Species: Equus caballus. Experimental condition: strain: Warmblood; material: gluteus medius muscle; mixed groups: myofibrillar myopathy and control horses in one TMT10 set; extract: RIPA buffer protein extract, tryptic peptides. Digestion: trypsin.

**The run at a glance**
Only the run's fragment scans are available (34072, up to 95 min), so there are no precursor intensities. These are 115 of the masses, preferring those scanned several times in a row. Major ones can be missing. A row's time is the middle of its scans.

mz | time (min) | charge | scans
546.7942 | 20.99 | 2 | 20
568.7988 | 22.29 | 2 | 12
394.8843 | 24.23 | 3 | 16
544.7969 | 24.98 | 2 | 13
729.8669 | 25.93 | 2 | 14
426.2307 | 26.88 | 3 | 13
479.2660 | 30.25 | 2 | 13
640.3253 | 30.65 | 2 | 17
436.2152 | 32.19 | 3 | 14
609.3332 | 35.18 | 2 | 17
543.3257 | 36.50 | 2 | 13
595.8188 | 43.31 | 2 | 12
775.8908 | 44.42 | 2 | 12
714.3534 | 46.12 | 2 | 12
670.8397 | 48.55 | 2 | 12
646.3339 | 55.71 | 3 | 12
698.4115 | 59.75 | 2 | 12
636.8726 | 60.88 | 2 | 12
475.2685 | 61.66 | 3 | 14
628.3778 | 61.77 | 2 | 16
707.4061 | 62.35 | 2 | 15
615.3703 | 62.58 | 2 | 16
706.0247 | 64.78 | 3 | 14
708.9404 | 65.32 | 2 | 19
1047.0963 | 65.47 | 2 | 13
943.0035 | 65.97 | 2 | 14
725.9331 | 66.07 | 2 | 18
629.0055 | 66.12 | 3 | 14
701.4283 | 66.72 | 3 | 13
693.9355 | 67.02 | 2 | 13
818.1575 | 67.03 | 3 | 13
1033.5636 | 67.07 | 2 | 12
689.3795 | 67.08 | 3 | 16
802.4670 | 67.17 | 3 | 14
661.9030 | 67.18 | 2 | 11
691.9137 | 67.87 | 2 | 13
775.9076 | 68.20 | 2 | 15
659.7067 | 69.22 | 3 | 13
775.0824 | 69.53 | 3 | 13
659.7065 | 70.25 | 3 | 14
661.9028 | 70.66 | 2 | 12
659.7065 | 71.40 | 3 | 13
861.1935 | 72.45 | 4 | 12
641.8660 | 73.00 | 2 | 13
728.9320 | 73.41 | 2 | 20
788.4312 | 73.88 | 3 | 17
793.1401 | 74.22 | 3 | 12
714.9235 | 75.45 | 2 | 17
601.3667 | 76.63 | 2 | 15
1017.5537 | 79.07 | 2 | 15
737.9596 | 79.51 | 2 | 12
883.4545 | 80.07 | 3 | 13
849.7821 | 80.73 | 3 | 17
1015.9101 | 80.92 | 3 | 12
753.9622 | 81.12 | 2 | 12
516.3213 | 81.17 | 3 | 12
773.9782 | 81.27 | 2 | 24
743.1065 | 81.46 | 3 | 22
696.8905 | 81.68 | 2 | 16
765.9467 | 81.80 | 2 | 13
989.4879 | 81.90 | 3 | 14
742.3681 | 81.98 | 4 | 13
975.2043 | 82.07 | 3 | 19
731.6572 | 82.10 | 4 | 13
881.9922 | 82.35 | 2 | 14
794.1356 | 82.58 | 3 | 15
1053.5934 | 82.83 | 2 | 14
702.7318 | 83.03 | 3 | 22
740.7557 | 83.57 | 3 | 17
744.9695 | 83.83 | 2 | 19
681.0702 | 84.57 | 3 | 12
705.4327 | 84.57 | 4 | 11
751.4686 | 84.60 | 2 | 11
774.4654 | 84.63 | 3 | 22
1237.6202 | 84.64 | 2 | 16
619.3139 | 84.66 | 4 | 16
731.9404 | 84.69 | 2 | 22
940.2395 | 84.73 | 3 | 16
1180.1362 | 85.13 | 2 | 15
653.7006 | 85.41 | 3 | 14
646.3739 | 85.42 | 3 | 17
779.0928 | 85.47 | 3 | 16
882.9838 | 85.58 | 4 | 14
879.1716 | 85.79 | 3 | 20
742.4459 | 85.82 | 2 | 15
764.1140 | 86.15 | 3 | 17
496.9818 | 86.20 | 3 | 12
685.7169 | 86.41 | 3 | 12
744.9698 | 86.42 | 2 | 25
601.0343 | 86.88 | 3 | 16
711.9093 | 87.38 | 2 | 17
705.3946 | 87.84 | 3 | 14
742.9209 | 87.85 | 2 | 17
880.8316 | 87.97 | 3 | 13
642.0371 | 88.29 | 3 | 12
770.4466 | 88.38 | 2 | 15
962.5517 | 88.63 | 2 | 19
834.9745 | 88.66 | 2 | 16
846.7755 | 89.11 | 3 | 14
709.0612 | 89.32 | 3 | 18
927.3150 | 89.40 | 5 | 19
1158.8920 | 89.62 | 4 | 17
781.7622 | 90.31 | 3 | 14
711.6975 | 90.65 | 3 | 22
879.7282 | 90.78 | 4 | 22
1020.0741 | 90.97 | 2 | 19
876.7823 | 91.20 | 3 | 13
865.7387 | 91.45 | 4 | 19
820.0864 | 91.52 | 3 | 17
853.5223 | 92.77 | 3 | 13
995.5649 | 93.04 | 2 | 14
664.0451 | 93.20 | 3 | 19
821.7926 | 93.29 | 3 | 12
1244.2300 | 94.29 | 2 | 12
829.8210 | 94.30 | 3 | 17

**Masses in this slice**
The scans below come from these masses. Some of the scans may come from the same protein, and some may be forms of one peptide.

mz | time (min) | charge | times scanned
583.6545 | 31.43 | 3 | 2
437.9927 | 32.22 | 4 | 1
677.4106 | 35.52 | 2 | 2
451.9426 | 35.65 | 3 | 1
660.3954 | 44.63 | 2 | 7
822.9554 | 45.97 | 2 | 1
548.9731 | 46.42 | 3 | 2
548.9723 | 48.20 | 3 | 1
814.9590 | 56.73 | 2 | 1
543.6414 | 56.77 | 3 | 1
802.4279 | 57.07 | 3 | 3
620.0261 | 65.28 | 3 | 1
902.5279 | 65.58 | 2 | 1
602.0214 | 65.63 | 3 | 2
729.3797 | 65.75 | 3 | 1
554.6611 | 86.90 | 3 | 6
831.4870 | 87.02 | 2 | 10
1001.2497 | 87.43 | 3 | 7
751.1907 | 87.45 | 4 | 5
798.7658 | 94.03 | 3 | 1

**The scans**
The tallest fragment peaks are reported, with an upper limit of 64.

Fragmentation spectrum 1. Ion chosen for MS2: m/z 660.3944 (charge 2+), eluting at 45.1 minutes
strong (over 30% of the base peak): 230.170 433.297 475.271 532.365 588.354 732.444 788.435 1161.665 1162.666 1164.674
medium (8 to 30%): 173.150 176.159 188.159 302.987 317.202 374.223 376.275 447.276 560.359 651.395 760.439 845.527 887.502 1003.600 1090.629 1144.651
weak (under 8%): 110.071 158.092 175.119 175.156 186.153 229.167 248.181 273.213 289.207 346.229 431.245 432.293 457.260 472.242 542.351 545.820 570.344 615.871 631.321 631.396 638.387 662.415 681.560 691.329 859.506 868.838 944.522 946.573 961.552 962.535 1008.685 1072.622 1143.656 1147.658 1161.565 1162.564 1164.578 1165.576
First choice: [TMT6plex]-SGTIAEVGK[TMT6plex]
Match confidence: confident
Assignments: 230.170 = tag ion; 289.207 = a1; 317.202 = b1; 346.229 = a2; 374.223 = b2; 376.275 = y1; 433.297 = y2; 447.276 = a3; 457.260 = b3-18; 475.271 = b3; 532.365 = y3; 560.359 = a4; 570.344 = b4-18; 588.354 = b4; 651.395 = precursor-18(2+); 732.444 = y5; 760.439 = a6; 788.435 = b6; 845.527 = y6; 859.506 = a7; 887.502 = b7; 944.522 = b8; 946.573 = y7; 1003.600 = y8

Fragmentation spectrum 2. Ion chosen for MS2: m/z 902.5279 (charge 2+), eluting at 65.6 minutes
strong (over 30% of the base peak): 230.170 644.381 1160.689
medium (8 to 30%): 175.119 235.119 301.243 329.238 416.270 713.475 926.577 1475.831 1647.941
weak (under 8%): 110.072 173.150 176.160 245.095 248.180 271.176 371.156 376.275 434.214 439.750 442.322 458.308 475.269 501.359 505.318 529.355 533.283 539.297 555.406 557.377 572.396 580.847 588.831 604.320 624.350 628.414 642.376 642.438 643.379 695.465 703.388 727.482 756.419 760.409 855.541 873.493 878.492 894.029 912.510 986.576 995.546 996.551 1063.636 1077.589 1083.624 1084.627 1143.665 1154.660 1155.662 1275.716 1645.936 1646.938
First choice: [TMT6plex]-VSLDPHAQVAVGILR
Match confidence: confident
Assignments: 110.072 = imm. H; 175.119 = y1; 230.170 = tag ion; 235.119 = internal PH; 271.176 = y2-17; 301.243 = a1; 329.238 = b1; 416.270 = b2; 434.214 = internal PHAQ; 458.308 = y4; 475.269 = b7(2+); 501.359 = a3; 529.355 = b3; 533.283 = internal PHAQV; 539.297 = b8(2+); 557.377 = y5; 580.847 = y11(2+); 588.831 = b9(2+); 604.320 = internal PHAQVA; 624.350 = b10(2+); 628.414 = y6; 644.381 = b4; 727.482 = y7; 855.541 = y8; 878.492 = b6; 894.029 = precursor-17(2+); 926.577 = y9; 1063.636 = y10; 1077.589 = b8; 1143.665 = y11-17; 1160.689 = y11; 1275.716 = y12; 1475.831 = y14

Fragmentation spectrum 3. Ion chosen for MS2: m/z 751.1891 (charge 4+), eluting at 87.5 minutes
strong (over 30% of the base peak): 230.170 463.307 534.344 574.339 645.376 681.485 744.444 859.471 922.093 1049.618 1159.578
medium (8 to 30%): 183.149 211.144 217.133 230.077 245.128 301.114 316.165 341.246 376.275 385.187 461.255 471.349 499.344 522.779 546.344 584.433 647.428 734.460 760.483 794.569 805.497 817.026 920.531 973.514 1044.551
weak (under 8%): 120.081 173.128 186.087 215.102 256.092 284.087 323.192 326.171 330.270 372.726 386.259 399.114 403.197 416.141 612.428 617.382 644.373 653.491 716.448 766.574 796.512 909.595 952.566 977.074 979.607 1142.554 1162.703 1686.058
First choice: [TMT6plex]-SGSLAVDNADPILK[TMT6plex]IPFASIASK[TMT6plex]
Match confidence: confident
Assignments: 120.081 = imm. F; 183.149 = internal PI-28; 186.087 = internal NA; 211.144 = internal PI; 215.102 = internal VD; 217.133 = internal PF-28; 230.077 = internal DN; 230.170 = tag ion; 245.128 = internal PF; 301.114 = internal DNA; 316.165 = internal PFA; 326.171 = internal DPI; 376.275 = y1; 403.197 = internal PFAS; 416.141 = internal DNAD; 461.255 = b3; 463.307 = y2; 471.349 = internal LK[TMT6plex]; 534.344 = y3; 546.344 = a4; 574.339 = b4; 584.433 = internal ILK[TMT6plex]; 617.382 = a5; 645.376 = b5; 647.428 = y4; 681.485 = internal PILK[TMT6plex]; 716.448 = y5-18; 734.460 = y5; 744.444 = b6; 760.483 = y10(2+); 794.569 = internal PILK[TMT6plex]I; 805.497 = y6; 817.026 = y11(2+); 859.471 = b7; 920.531 = b14(2+); 922.093 = y13(2+); 952.566 = y7; 973.514 = b8; 977.074 = b15(2+); 979.607 = y14(2+); 1044.551 = b9; 1049.618 = y8; 1142.554 = b10-17; 1159.578 = b10; 1162.703 = y9

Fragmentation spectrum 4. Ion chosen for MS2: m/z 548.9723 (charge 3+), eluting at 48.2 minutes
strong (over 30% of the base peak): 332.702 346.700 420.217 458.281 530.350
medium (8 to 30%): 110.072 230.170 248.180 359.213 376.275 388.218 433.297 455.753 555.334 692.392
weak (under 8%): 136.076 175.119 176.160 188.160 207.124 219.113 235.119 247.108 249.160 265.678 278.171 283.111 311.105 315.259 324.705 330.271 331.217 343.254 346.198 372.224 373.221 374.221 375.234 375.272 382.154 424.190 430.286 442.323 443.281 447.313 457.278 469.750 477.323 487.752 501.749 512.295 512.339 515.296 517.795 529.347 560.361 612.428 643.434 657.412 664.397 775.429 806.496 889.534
First choice: [TMT6plex]-EVPHM[Oxidation]YIPGK[TMT6plex]
Match confidence: confident
Assignments: 110.072 = imm. H; 136.076 = imm. Y; 207.124 = internal PH-28; 230.170 = tag ion; 235.119 = internal PH; 265.678 = y3(2+); 283.111 = internal M[Oxidation]Y-28; 311.105 = internal M[Oxidation]Y; 331.217 = a1; 346.700 = b4(2+); 359.213 = b1; 376.275 = y1; 382.154 = internal PHM[Oxidation]; 420.217 = b5(2+); 424.190 = internal M[Oxidation]YI; 430.286 = a2; 433.297 = y2; 458.281 = b2; 501.749 = b6(2+); 512.339 = y3-18; 530.350 = y3; 555.334 = b3; 643.434 = y4; 664.397 = a4; 692.392 = b4; 775.429 = b5-64; 806.496 = y5; 889.534 = y6-64

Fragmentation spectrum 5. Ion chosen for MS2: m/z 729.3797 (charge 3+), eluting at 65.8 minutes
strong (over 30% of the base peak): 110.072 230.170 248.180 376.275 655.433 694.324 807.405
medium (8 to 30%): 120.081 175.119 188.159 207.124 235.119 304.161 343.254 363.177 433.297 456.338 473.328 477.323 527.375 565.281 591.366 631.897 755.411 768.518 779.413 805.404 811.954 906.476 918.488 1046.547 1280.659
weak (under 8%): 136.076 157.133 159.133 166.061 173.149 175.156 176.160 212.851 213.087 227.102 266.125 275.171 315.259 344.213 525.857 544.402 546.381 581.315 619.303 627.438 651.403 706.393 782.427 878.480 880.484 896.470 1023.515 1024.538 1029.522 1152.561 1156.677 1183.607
First choice: [TMT6plex]-GYDELVPHQISVVSEER
Match confidence: confident
Assignments: 110.072 = imm. H; 136.076 = imm. Y; 175.119 = y1; 230.170 = tag ion; 304.161 = y2; 363.177 = internal PHQ; 565.281 = b3; 619.303 = y5; 694.324 = b4; 779.413 = a5; 805.404 = y7; 807.405 = b5; 878.480 = a6; 906.476 = b6; 918.488 = y8; 1029.522 = y9-17; 1046.547 = y9; 1183.607 = y10; 1280.659 = y11
Looks chimeric with: [TMT6plex]-ILAQITGTEHLK[TMT6plex]ESETDNTK[TMT6plex] [z=4] - 376.275 = y1; 456.338 = b2; 477.323 = y2; 527.375 = b3; 591.366 = y3; 655.433 = b4; 706.393 = y4; 768.518 = b5; 1023.515 = y7; 1152.561 = y8; 1156.677 = b9

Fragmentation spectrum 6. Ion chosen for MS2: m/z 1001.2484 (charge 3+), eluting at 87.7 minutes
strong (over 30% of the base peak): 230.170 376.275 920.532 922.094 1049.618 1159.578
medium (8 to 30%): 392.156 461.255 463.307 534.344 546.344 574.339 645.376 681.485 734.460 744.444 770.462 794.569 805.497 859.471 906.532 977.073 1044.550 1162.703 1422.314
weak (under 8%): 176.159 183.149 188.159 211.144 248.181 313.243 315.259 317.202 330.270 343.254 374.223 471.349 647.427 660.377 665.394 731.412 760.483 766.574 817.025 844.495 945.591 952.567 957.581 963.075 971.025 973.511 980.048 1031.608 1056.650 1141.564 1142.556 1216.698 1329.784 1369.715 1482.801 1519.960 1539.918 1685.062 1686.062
Same neutral mass as scan 3, at another charge and at about the same time. Shared peaks include that scan's y5, y6, y7, y8, y9, y10(2+), y11(2+) and y13(2+).
First choice: [TMT6plex]-SGSLAVDNADPILK[TMT6plex]IPFASIASK[TMT6plex]
Match confidence: confident
Assignments: 183.149 = internal PI-28; 211.144 = internal PI; 230.170 = tag ion; 317.202 = b1; 374.223 = b2; 376.275 = y1; 461.255 = b3; 463.307 = y2; 471.349 = internal LK[TMT6plex]; 534.344 = y3; 546.344 = a4; 574.339 = b4; 645.376 = b5; 647.427 = y4; 681.485 = internal PILK[TMT6plex]; 734.460 = y5; 744.444 = b6; 760.483 = y10(2+); 794.569 = internal PILK[TMT6plex]I; 805.497 = y6; 817.025 = y11(2+); 859.471 = b7; 920.532 = b14(2+); 922.094 = y13(2+); 952.567 = y7; 973.511 = b8; 977.073 = b15(2+); 1031.608 = y8-18; 1044.550 = b9; 1049.618 = y8; 1141.564 = b10-18; 1142.556 = b10-17; 1159.578 = b10; 1162.703 = y9; 1369.715 = b12; 1482.801 = b13; 1519.960 = y10

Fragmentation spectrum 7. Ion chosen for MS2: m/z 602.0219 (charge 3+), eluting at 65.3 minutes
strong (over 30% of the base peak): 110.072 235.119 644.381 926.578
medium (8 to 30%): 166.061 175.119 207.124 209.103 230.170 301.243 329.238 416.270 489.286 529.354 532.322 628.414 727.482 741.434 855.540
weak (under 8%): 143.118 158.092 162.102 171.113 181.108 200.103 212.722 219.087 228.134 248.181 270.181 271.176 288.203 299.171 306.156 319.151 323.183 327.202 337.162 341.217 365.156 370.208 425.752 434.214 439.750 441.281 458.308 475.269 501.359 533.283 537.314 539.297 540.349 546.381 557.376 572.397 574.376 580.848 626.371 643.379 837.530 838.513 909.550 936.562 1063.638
Same neutral mass as scan 2, at another charge and at about the same time. Recurring here: scan 2's y4, y5, y6, y7, y8, y9, y10 and y11(2+).
First choice: [TMT6plex]-VSLDPHAQVAVGILR
Match confidence: confident
Assignments: 110.072 = imm. H; 143.118 = internal VA-28; 158.092 = y1-17; 171.113 = internal VA; 175.119 = y1; 181.108 = internal HA-28; 200.103 = internal AQ; 207.124 = internal PH-28; 209.103 = internal HA; 228.134 = internal QV; 230.170 = tag ion; 235.119 = internal PH; 270.181 = internal VAV; 271.176 = y2-17; 288.203 = y2; 299.171 = internal AQV; 301.243 = a1; 306.156 = internal PHA; 327.202 = internal VAVG; 329.238 = b1; 337.162 = internal HAQ; 341.217 = internal AVGI; 370.208 = internal AQVA; 416.270 = b2; 434.214 = internal PHAQ; 439.750 = b6(2+); 441.281 = y4-17; 458.308 = y4; 475.269 = b7(2+); 501.359 = a3; 529.354 = b3; 532.322 = y10(2+); 533.283 = internal PHAQV; 539.297 = b8(2+); 540.349 = y5-17; 557.376 = y5; 580.848 = y11(2+); 626.371 = b4-18; 628.414 = y6; 644.381 = b4; 727.482 = y7; 741.434 = b5; 838.513 = y8-17; 855.540 = y8; 909.550 = y9-17; 926.578 = y9; 1063.638 = y10

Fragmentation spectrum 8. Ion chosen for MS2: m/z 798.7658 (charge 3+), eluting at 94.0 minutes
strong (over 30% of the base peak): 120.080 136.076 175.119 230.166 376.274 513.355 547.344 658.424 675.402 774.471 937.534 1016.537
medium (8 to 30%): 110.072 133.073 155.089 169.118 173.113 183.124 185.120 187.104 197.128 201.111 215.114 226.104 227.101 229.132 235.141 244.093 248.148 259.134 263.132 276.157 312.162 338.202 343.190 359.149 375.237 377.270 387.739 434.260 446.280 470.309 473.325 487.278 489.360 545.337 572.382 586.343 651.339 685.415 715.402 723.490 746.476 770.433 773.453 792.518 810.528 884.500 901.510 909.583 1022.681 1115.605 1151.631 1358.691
First choice: [TMT6plex]-GFIQVYVDQVDQDIVAVTR
Match confidence: confident
Assignments: 120.080 = imm. F; 136.076 = imm. Y; 175.119 = y1; 244.093 = internal DQ; 375.237 = y3; 434.260 = b2; 545.337 = y5; 547.344 = b3; 658.424 = y6; 675.402 = b4; 746.476 = a5; 773.453 = y7; 774.471 = b5; 901.510 = y8; 937.534 = b6; 1016.537 = y9; 1115.605 = y10; 1151.631 = b8; 1358.691 = y12

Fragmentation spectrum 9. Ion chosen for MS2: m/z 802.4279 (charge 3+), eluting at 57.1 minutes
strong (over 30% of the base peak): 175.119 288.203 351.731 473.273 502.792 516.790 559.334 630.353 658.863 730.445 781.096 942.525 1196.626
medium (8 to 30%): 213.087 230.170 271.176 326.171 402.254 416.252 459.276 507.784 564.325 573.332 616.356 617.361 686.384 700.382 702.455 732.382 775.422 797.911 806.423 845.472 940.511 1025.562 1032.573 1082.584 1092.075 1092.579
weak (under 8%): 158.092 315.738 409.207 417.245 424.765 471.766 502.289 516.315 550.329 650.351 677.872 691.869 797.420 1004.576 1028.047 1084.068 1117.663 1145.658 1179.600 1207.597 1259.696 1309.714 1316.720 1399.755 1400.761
First choice: [TMT6plex]-K[TMT6plex]DENSINGM[Oxidation]PDITVEIR
Match confidence: confident
Assignments: 158.092 = y1-17; 175.119 = y1; 213.087 = internal PD; 230.170 = tag ion; 271.176 = y2-17; 288.203 = y2; 326.171 = internal PDI; 351.731 = b2(2+); 416.252 = b3(2+); 417.245 = y3; 471.766 = y8(2+); 473.273 = b4(2+); 507.784 = b5-18(2+); 516.315 = y4; 516.790 = b5(2+); 564.325 = b6-18(2+); 573.332 = b6(2+); 617.361 = y5; 630.353 = b7(2+); 650.351 = b8-17(2+); 658.863 = b8(2+); 702.455 = b2; 730.445 = y6; 732.382 = b9(2+); 781.096 = precursor-64(3+); 845.472 = y7; 942.525 = y8; 1004.576 = a5; 1025.562 = y9-64; 1032.573 = b5; 1082.584 = y10-64; 1117.663 = a6; 1145.658 = b6; 1196.626 = y11-64; 1259.696 = b7; 1309.714 = y12-64; 1316.720 = b8; 1399.755 = b9-64; 1400.761 = b9-64 iso1

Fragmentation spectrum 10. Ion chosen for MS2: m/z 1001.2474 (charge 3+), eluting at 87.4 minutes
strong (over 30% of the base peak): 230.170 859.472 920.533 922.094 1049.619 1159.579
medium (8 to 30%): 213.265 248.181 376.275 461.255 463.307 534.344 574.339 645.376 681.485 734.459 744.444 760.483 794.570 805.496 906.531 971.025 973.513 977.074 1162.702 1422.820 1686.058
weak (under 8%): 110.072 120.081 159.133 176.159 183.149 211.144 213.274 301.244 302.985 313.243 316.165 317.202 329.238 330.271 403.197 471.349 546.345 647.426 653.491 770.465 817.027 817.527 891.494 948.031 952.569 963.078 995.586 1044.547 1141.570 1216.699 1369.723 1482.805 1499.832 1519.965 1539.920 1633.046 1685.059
The same precursor as scan 6 and at about the same time. Recurring here: scan 6's y6, y7, y8, y9, y10, y10(2+), y11(2+) and y13(2+).
First choice: [TMT6plex]-SGSLAVDNADPILK[TMT6plex]IPFASIASK[TMT6plex]
Match confidence: confident
Assignments: 120.081 = imm. F; 183.149 = internal PI-28; 211.144 = internal PI; 230.170 = tag ion; 316.165 = internal PFA; 317.202 = b1; 376.275 = y1; 403.197 = internal PFAS; 461.255 = b3; 463.307 = y2; 471.349 = internal LK[TMT6plex]; 534.344 = y3; 546.345 = a4; 574.339 = b4; 645.376 = b5; 647.426 = y4; 681.485 = internal PILK[TMT6plex]; 734.459 = y5; 744.444 = b6; 760.483 = y10(2+); 794.570 = internal PILK[TMT6plex]I; 805.496 = y6; 817.027 = y11(2+); 817.527 = y11(2+) iso1; 859.472 = b7; 920.533 = b14(2+); 922.094 = y13(2+); 952.569 = y7; 973.513 = b8; 977.074 = b15(2+); 995.586 = precursor-17(3+); 1044.547 = b9; 1049.619 = y8; 1141.570 = b10-18; 1159.579 = b10; 1162.702 = y9; 1369.723 = b12; 1482.805 = b13; 1519.965 = y10; 1633.046 = y11

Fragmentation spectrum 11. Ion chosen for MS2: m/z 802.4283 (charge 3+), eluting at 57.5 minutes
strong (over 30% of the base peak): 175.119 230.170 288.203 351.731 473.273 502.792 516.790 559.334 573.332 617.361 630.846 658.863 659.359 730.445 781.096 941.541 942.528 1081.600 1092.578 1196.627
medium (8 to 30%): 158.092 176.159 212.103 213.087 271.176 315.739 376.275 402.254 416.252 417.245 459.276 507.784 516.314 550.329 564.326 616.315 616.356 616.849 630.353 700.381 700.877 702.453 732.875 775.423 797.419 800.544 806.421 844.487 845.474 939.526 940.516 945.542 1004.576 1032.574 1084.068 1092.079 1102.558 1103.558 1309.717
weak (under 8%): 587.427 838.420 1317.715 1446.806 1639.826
The same precursor as scan 9 and at about the same time. Shared peaks include that scan's y1, y2, y3, y4, y5, y6, y7 and y8.
First choice: [TMT6plex]-K[TMT6plex]DENSINGM[Oxidation]PDITVEIR
Match confidence: confident
Assignments: 158.092 = y1-17; 175.119 = y1; 213.087 = internal PD; 230.170 = tag ion; 271.176 = y2-17; 288.203 = y2; 351.731 = b2(2+); 416.252 = b3(2+); 417.245 = y3; 473.273 = b4(2+); 507.784 = b5-18(2+); 516.314 = y4; 516.790 = b5(2+); 564.326 = b6-18(2+); 573.332 = b6(2+); 587.427 = b1; 617.361 = y5; 630.353 = b7(2+); 658.863 = b8(2+); 659.359 = b8(2+) iso1; 702.453 = b2; 730.445 = y6; 781.096 = precursor-64(3+); 838.420 = b11(2+); 845.474 = y7; 942.528 = y8; 945.542 = b4; 1004.576 = a5; 1032.574 = b5; 1196.627 = y11-64; 1309.717 = y12-64; 1639.826 = y15-64

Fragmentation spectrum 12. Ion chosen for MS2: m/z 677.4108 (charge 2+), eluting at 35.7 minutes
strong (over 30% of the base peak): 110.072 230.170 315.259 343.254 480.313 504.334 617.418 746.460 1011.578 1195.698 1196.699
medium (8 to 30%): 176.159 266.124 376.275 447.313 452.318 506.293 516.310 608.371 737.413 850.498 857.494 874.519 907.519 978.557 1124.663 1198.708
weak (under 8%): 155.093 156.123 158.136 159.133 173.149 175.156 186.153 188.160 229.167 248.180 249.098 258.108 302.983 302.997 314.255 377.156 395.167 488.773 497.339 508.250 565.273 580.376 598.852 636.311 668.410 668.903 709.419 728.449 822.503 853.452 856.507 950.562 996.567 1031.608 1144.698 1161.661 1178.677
First choice: [TMT6plex]-LHQELGAK[TMT6plex]
Match confidence: confident
Assignments: 110.072 = imm. H; 230.170 = tag ion; 258.108 = internal QE; 266.124 = internal HQ; 315.259 = a1; 343.254 = b1; 376.275 = y1; 377.156 = internal HQE-18; 395.167 = internal HQE; 447.313 = y2; 452.318 = a2; 480.313 = b2; 504.334 = y3; 506.293 = y7(2+); 508.250 = internal HQEL; 580.376 = a3; 608.371 = b3; 617.418 = y4; 668.410 = precursor-18(2+); 668.903 = precursor-17(2+); 709.419 = a4; 728.449 = y5-18; 737.413 = b4; 746.460 = y5; 822.503 = a5; 850.498 = b5; 856.507 = y6-18; 857.494 = y6-17; 874.519 = y6; 907.519 = b6; 950.562 = a7; 978.557 = b7; 1011.578 = y7

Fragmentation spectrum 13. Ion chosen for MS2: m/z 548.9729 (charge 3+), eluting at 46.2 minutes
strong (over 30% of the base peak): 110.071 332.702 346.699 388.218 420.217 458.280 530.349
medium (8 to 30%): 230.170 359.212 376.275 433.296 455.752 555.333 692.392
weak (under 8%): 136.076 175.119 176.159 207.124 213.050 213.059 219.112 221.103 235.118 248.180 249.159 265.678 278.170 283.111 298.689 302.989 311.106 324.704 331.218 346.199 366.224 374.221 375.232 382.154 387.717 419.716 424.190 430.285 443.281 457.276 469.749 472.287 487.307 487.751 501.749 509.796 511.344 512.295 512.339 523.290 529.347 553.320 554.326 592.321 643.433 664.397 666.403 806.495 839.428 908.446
The same precursor as scan 4, but 2 min earlier. Shared peaks include scan 4's b5(2+), b6(2+), y1, y2, y3, y3(2+), y4 and y5.
First choice: [TMT6plex]-EVPHM[Oxidation]YIPGK[TMT6plex]
Match confidence: confident
Assignments: 110.071 = imm. H; 136.076 = imm. Y; 207.124 = internal PH-28; 230.170 = tag ion; 235.118 = internal PH; 265.678 = y3(2+); 283.111 = internal M[Oxidation]Y-28; 311.106 = internal M[Oxidation]Y; 331.218 = a1; 346.699 = b4(2+); 359.212 = b1; 376.275 = y1; 382.154 = internal PHM[Oxidation]; 420.217 = b5(2+); 424.190 = internal M[Oxidation]YI; 430.285 = a2; 433.296 = y2; 458.280 = b2; 501.749 = b6(2+); 512.339 = y3-18; 530.349 = y3; 555.333 = b3; 643.433 = y4; 664.397 = a4; 692.392 = b4; 806.495 = y5; 839.428 = b5

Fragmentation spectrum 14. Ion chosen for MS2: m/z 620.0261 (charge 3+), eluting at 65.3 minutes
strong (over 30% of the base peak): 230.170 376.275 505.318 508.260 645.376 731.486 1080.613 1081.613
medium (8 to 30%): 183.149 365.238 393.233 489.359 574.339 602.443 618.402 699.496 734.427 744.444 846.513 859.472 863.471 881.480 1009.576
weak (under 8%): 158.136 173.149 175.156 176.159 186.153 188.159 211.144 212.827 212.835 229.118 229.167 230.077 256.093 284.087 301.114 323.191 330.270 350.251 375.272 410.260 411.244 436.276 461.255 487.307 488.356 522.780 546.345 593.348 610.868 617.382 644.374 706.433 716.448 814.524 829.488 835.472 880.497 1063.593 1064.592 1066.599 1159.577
Against scan 10, this peptide measures about 1143.66 Da lighter. The peaks in common include that scan's b3, b4, b5, b6, b7, b10 and y1.
First choice: [TMT6plex]-SGSLAVDNADPILK[TMT6plex]
Match confidence: confident
Assignments: 230.170 = tag ion; 301.114 = internal DNA; 350.251 = y4(2+); 376.275 = y1; 461.255 = b3; 489.359 = y2; 546.345 = a4; 574.339 = b4; 602.443 = y3; 617.382 = a5; 645.376 = b5; 699.496 = y4; 716.448 = a6; 744.444 = b6; 814.524 = y5; 859.472 = b7; 1159.577 = b10

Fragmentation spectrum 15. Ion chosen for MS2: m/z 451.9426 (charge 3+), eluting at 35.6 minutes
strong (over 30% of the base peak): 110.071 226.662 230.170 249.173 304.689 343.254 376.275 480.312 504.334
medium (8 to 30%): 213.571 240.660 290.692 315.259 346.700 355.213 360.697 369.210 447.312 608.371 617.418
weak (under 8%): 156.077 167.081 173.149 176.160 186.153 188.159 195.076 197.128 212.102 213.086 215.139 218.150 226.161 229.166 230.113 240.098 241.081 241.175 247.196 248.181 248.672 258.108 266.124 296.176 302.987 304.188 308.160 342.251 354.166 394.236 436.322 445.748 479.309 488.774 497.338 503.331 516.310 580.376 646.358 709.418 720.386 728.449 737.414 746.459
The same neutral mass as scan 12, in a different charge state and at about the same time. Shared peaks include that scan's b2, b3, b4, y1, y2, y3, y4 and y5.
First choice: [TMT6plex]-LHQELGAK[TMT6plex]
Match confidence: confident
Assignments: 110.071 = imm. H; 230.113 = internal QE-28; 230.170 = tag ion; 240.098 = internal QE-18; 240.660 = b2(2+); 258.108 = internal QE; 266.124 = internal HQ; 296.176 = b3-17(2+); 304.689 = b3(2+); 315.259 = a1; 343.254 = b1; 360.697 = b4-17(2+); 369.210 = b4(2+); 376.275 = y1; 445.748 = b6-17(2+); 447.312 = y2; 480.312 = b2; 504.334 = y3; 580.376 = a3; 608.371 = b3; 617.418 = y4; 709.418 = a4; 720.386 = b4-17; 728.449 = y5-18; 737.414 = b4; 746.459 = y5

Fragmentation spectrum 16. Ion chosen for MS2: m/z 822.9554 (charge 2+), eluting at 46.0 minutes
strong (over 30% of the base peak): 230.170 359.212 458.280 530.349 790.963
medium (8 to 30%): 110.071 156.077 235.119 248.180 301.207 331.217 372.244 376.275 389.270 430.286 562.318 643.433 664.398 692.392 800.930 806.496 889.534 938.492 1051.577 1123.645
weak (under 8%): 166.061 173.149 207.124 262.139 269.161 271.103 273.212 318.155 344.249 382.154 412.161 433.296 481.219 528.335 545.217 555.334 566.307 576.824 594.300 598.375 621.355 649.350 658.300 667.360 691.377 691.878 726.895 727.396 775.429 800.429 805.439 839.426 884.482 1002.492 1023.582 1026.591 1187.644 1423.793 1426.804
The same neutral mass as scan 13, in a different charge state and at about the same time. Shared peaks include scan 13's b3, b4, b5, y1, y2, y3, y4 and y5.
First choice: [TMT6plex]-EVPHM[Oxidation]YIPGK[TMT6plex]
Match confidence: confident
Assignments: 110.071 = imm. H; 207.124 = internal PH-28; 230.170 = tag ion; 235.119 = internal PH; 331.217 = a1; 359.212 = b1; 376.275 = y1; 382.154 = internal PHM[Oxidation]; 430.286 = a2; 433.296 = y2; 458.280 = b2; 481.219 = internal VPHM[Oxidation]; 530.349 = y3; 545.217 = internal PHM[Oxidation]Y; 555.334 = b3; 643.433 = y4; 658.300 = internal PHM[Oxidation]YI; 664.398 = a4; 692.392 = b4; 775.429 = b5-64; 790.963 = precursor-64(2+); 806.496 = y5; 839.426 = b5; 889.534 = y6-64; 938.492 = b6-64; 1002.492 = b6; 1026.591 = y7-64; 1051.577 = b7-64; 1123.645 = y8-64; 1187.644 = y8

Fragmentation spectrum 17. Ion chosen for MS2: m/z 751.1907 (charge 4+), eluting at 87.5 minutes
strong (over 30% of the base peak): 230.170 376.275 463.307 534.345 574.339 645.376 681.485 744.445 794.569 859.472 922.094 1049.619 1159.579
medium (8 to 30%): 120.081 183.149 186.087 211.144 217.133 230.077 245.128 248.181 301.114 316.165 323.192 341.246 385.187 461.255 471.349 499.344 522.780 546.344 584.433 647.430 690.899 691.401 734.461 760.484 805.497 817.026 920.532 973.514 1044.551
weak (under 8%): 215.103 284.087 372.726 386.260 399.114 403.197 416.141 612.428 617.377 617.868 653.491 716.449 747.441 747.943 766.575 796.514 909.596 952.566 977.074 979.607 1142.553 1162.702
The same precursor as scan 3 and at about the same time. Shared peaks include that scan's y6, y7, y8, y9, y10(2+), y11(2+), y13(2+) and y14(2+).
First choice: [TMT6plex]-SGSLAVDNADPILK[TMT6plex]IPFASIASK[TMT6plex]
Match confidence: confident
Assignments: 120.081 = imm. F; 183.149 = internal PI-28; 186.087 = internal NA; 211.144 = internal PI; 215.103 = internal VD; 217.133 = internal PF-28; 230.077 = internal DN; 230.170 = tag ion; 245.128 = internal PF; 301.114 = internal DNA; 316.165 = internal PFA; 376.275 = y1; 403.197 = internal PFAS; 416.141 = internal DNAD; 461.255 = b3; 463.307 = y2; 471.349 = internal LK[TMT6plex]; 534.345 = y3; 546.344 = a4; 574.339 = b4; 584.433 = internal ILK[TMT6plex]; 645.376 = b5; 647.430 = y4; 681.485 = internal PILK[TMT6plex]; 716.449 = y5-18; 734.461 = y5; 744.445 = b6; 760.484 = y10(2+); 794.569 = internal PILK[TMT6plex]I; 805.497 = y6; 817.026 = y11(2+); 859.472 = b7; 920.532 = b14(2+); 922.094 = y13(2+); 952.566 = y7; 973.514 = b8; 977.074 = b15(2+); 979.607 = y14(2+); 1044.551 = b9; 1049.619 = y8; 1142.553 = b10-17; 1159.579 = b10; 1162.702 = y9

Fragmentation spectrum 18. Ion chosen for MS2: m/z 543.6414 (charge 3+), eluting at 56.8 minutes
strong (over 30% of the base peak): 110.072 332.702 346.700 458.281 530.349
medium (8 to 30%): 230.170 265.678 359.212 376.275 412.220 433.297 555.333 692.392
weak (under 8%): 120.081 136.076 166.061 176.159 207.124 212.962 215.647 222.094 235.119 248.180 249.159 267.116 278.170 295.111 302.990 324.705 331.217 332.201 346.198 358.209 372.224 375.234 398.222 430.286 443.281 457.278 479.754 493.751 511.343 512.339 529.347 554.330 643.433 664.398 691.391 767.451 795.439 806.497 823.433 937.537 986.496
Relative to scan 4, the neutral mass is about 15.99 Da lighter. The peaks in common include scan 4's b4, b4(2+), y1, y2, y3, y3(2+), y4 and y5. Shifted by that mass, divided by the ion's charge: that scan's b5(2+) to 412.220, b6(2+) to 493.751.
First choice: [TMT6plex]-EVPHMYIPGK[TMT6plex]
Match confidence: confident
Assignments: 110.072 = imm. H; 136.076 = imm. Y; 207.124 = internal PH-28; 230.170 = tag ion; 235.119 = internal PH; 265.678 = y3(2+); 267.116 = internal MY-28; 295.111 = internal MY; 331.217 = a1; 346.700 = b4(2+); 359.212 = b1; 376.275 = y1; 412.220 = b5(2+); 430.286 = a2; 433.297 = y2; 458.281 = b2; 493.751 = b6(2+); 512.339 = y3-18; 530.349 = y3; 555.333 = b3; 643.433 = y4; 664.398 = a4; 692.392 = b4; 795.439 = a5; 806.497 = y5; 823.433 = b5; 937.537 = y6; 986.496 = b6

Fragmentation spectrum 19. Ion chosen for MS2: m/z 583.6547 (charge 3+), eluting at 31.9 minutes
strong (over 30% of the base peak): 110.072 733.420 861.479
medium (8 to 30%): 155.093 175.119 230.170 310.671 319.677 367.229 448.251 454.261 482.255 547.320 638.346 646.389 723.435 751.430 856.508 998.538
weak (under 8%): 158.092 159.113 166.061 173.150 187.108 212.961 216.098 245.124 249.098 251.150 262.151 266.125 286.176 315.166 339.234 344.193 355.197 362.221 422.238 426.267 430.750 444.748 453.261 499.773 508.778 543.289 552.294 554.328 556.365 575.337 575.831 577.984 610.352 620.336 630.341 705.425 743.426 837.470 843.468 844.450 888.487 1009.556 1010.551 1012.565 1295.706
First choice: [TMT6plex]-HSPSIHQSVVSVSR
Match confidence: confident
Assignments: 110.072 = imm. H; 158.092 = y1-17; 159.113 = internal SV-28; 175.119 = y1; 187.108 = internal SV; 216.098 = internal QS; 230.170 = tag ion; 245.124 = y2-17; 251.150 = internal IH; 262.151 = y2; 266.125 = internal HQ; 286.176 = internal SVV; 310.671 = b4-18(2+); 315.166 = internal QSV; 319.677 = b4(2+); 339.234 = a1; 344.193 = y3-17; 367.229 = b1; 422.238 = y8-18(2+); 426.267 = a2; 444.748 = b6(2+); 448.251 = y4; 454.261 = b2; 499.773 = y9(2+); 508.778 = b7(2+); 543.289 = b8-18(2+); 547.320 = y5; 552.294 = b8(2+); 577.984 = precursor-17(3+); 610.352 = a4; 620.336 = b4-18; 638.346 = b4; 646.389 = y6; 723.435 = a5; 733.420 = y7; 751.430 = b5; 843.468 = y8-18; 844.450 = y8-17; 861.479 = y8; 888.487 = b6; 998.538 = y9; 1295.706 = y12

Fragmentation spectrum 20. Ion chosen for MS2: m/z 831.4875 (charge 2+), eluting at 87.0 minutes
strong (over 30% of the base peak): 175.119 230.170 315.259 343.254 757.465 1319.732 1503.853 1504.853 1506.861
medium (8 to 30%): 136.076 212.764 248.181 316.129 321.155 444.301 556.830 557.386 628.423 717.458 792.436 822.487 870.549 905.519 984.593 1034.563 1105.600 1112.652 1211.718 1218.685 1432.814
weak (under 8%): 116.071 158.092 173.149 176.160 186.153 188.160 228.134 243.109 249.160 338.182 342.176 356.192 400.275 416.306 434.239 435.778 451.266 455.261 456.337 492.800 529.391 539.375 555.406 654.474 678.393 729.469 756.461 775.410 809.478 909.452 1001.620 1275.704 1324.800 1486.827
First choice: [TMT6plex]-LTLAELNQVLYR
Match confidence: confident
Assignments: 136.076 = imm. Y; 158.092 = y1-17; 175.119 = y1; 228.134 = internal LN; 230.170 = tag ion; 243.109 = internal NQ; 315.259 = a1; 321.155 = y2-17; 338.182 = y2; 342.176 = internal NQV; 343.254 = b1; 356.192 = internal LNQ; 416.306 = a2; 434.239 = y3-17; 444.301 = b2; 451.266 = y3; 455.261 = internal LNQV; 529.391 = a3; 539.375 = b3-18; 557.386 = b3; 628.423 = b4; 678.393 = y5; 729.469 = a5; 757.465 = b5; 775.410 = y6-17; 792.436 = y6; 822.487 = precursor-18(2+); 870.549 = b6; 905.519 = y7; 984.593 = b7; 1034.563 = y8; 1105.600 = y9; 1112.652 = b8; 1211.718 = b9; 1218.685 = y10; 1319.732 = y11; 1324.800 = b10

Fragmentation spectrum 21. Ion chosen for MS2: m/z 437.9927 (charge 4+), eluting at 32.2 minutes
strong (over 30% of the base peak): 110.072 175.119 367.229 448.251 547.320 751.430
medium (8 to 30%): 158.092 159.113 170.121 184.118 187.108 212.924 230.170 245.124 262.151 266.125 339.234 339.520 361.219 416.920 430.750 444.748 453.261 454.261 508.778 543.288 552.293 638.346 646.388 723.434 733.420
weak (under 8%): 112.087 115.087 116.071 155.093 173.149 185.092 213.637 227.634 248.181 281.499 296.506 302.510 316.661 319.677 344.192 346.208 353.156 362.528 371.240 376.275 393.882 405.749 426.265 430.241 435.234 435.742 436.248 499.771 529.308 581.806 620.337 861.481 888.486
The same neutral mass as scan 19, in a different charge state and at about the same time. The peaks in common include scan 19's y1, y2, y4, y5, y6, y7, y8 and y9(2+).
First choice: [TMT6plex]-HSPSIHQSVVSVSR
Match confidence: confident
Assignments: 110.072 = imm. H; 112.087 = imm. R-17; 158.092 = y1-17; 159.113 = internal SV-28; 175.119 = y1; 184.118 = b1(2+); 185.092 = internal SP; 187.108 = internal SV; 227.634 = b2(2+); 230.170 = tag ion; 245.124 = y2-17; 262.151 = y2; 266.125 = internal HQ; 319.677 = b4(2+); 339.234 = a1; 339.520 = b7(3+); 344.192 = y3-17; 353.156 = internal HQS; 361.219 = y3; 367.229 = b1; 426.265 = a2; 430.241 = y4-18; 435.234 = internal PSIH; 435.742 = b6-18(2+); 436.248 = b2-18; 444.748 = b6(2+); 448.251 = y4; 454.261 = b2; 499.771 = y9(2+); 508.778 = b7(2+); 529.308 = y5-18; 543.288 = b8-18(2+); 547.320 = y5; 552.293 = b8(2+); 620.337 = b4-18; 638.346 = b4; 646.388 = y6; 723.434 = a5; 733.420 = y7; 751.430 = b5; 861.481 = y8; 888.486 = b6

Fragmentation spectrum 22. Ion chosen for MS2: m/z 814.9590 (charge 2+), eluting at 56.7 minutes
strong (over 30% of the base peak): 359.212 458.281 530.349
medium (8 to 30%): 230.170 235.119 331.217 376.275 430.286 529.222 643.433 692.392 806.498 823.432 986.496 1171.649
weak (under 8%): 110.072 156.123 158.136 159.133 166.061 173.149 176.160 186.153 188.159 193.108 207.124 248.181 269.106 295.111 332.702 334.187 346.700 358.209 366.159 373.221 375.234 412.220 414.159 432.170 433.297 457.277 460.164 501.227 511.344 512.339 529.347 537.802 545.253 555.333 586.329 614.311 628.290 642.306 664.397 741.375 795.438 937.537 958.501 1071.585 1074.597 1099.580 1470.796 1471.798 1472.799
Same neutral mass as scan 18, at another charge and at about the same time. Shared peaks include scan 18's b5(2+), b6, y1, y2, y3, y4, y5 and y6.
First choice: [TMT6plex]-EVPHMYIPGK[TMT6plex]
Match confidence: confident
Assignments: 110.072 = imm. H; 207.124 = internal PH-28; 230.170 = tag ion; 235.119 = internal PH; 269.106 = internal HM; 295.111 = internal MY; 331.217 = a1; 334.187 = internal VPH; 359.212 = b1; 366.159 = internal PHM; 376.275 = y1; 412.220 = b5(2+); 430.286 = a2; 432.170 = internal HMY; 433.297 = y2; 458.281 = b2; 512.339 = y3-18; 529.222 = internal PHMY; 530.349 = y3; 537.802 = y7(2+); 545.253 = internal HMYI; 555.333 = b3; 586.329 = y8(2+); 642.306 = internal PHMYI; 643.433 = y4; 664.397 = a4; 692.392 = b4; 795.438 = a5; 806.498 = y5; 823.432 = b5; 937.537 = y6; 958.501 = a6; 986.496 = b6; 1071.585 = a7; 1074.597 = y7; 1099.580 = b7; 1171.649 = y8

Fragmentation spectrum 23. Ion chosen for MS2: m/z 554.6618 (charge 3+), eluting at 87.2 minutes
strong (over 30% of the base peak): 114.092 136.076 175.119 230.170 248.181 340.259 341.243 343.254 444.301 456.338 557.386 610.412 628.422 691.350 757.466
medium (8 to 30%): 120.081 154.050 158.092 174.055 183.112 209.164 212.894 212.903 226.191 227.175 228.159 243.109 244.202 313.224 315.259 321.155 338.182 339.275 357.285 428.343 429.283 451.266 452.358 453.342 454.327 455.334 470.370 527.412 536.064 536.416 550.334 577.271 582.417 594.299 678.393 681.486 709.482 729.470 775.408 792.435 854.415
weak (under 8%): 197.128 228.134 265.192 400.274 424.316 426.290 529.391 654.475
Same neutral mass as scan 20, at another charge and at about the same time. Shared peaks include scan 20's b3, b4, b5, y1, y2, y3, y5 and y6.
First choice: [TMT6plex]-LTLAELNQVLYR
Match confidence: confident
Assignments: 136.076 = imm. Y; 158.092 = y1-17; 175.119 = y1; 230.170 = tag ion; 315.259 = a1; 321.155 = y2-17; 338.182 = y2; 343.254 = b1; 426.290 = b2-18; 444.301 = b2; 451.266 = y3; 529.391 = a3; 550.334 = y4; 557.386 = b3; 610.412 = b4-18; 628.422 = b4; 678.393 = y5; 729.470 = a5; 757.466 = b5; 775.408 = y6-17; 792.435 = y6

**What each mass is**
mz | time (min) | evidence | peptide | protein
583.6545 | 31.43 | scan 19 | [TMT6plex]-HSPSIHQSVVSVSR | AGL
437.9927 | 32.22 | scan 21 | [TMT6plex]-HSPSIHQSVVSVSR | AGL
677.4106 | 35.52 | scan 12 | [TMT6plex]-LHQELGAK[TMT6plex] | AGL
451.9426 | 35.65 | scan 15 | [TMT6plex]-LHQELGAK[TMT6plex] | AGL
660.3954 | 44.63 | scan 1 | [TMT6plex]-SGTIAEVGK[TMT6plex] | AGL
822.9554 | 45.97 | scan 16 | [TMT6plex]-EVPHM[Oxidation]YIPGK[TMT6plex] | AGL
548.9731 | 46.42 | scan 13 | [TMT6plex]-EVPHM[Oxidation]YIPGK[TMT6plex] | AGL
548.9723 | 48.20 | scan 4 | [TMT6plex]-EVPHM[Oxidation]YIPGK[TMT6plex] | AGL
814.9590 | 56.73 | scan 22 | [TMT6plex]-EVPHMYIPGK[TMT6plex] | AGL
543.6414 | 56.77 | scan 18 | [TMT6plex]-EVPHMYIPGK[TMT6plex] | AGL
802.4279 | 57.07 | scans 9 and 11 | [TMT6plex]-K[TMT6plex]DENSINGM[Oxidation]PDITVEIR | AGL
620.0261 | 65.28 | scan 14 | [TMT6plex]-SGSLAVDNADPILK[TMT6plex] | AGL
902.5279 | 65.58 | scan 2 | [TMT6plex]-VSLDPHAQVAVGILR | AGL
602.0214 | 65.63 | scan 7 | [TMT6plex]-VSLDPHAQVAVGILR | AGL
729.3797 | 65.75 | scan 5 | [TMT6plex]-GYDELVPHQISVVSEER | AGL
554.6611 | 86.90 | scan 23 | [TMT6plex]-LTLAELNQVLYR | AGL
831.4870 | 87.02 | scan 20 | [TMT6plex]-LTLAELNQVLYR | AGL
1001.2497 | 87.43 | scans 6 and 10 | [TMT6plex]-SGSLAVDNADPILK[TMT6plex]IPFASIASK[TMT6plex] | AGL
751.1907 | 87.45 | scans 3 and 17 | [TMT6plex]-SGSLAVDNADPILK[TMT6plex]IPFASIASK[TMT6plex] | AGL
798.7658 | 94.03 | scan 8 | [TMT6plex]-GFIQVYVDQVDQDIVAVTR | AGL

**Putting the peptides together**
- Scans 1, 2, 3, 4, 5, 6, 7, 8, 9, 10, 11, 12, 13, 14, 15, 16, 17, 18, 19, 20, 21, 22 and 23: 11 peptides of Glycogen debranching enzyme (AGL, A8BQB4). These scans cover residues 660-676, 709-749, 763-772, 792-808, 851-865, 877-911 and 979-987 of its 1533 residues.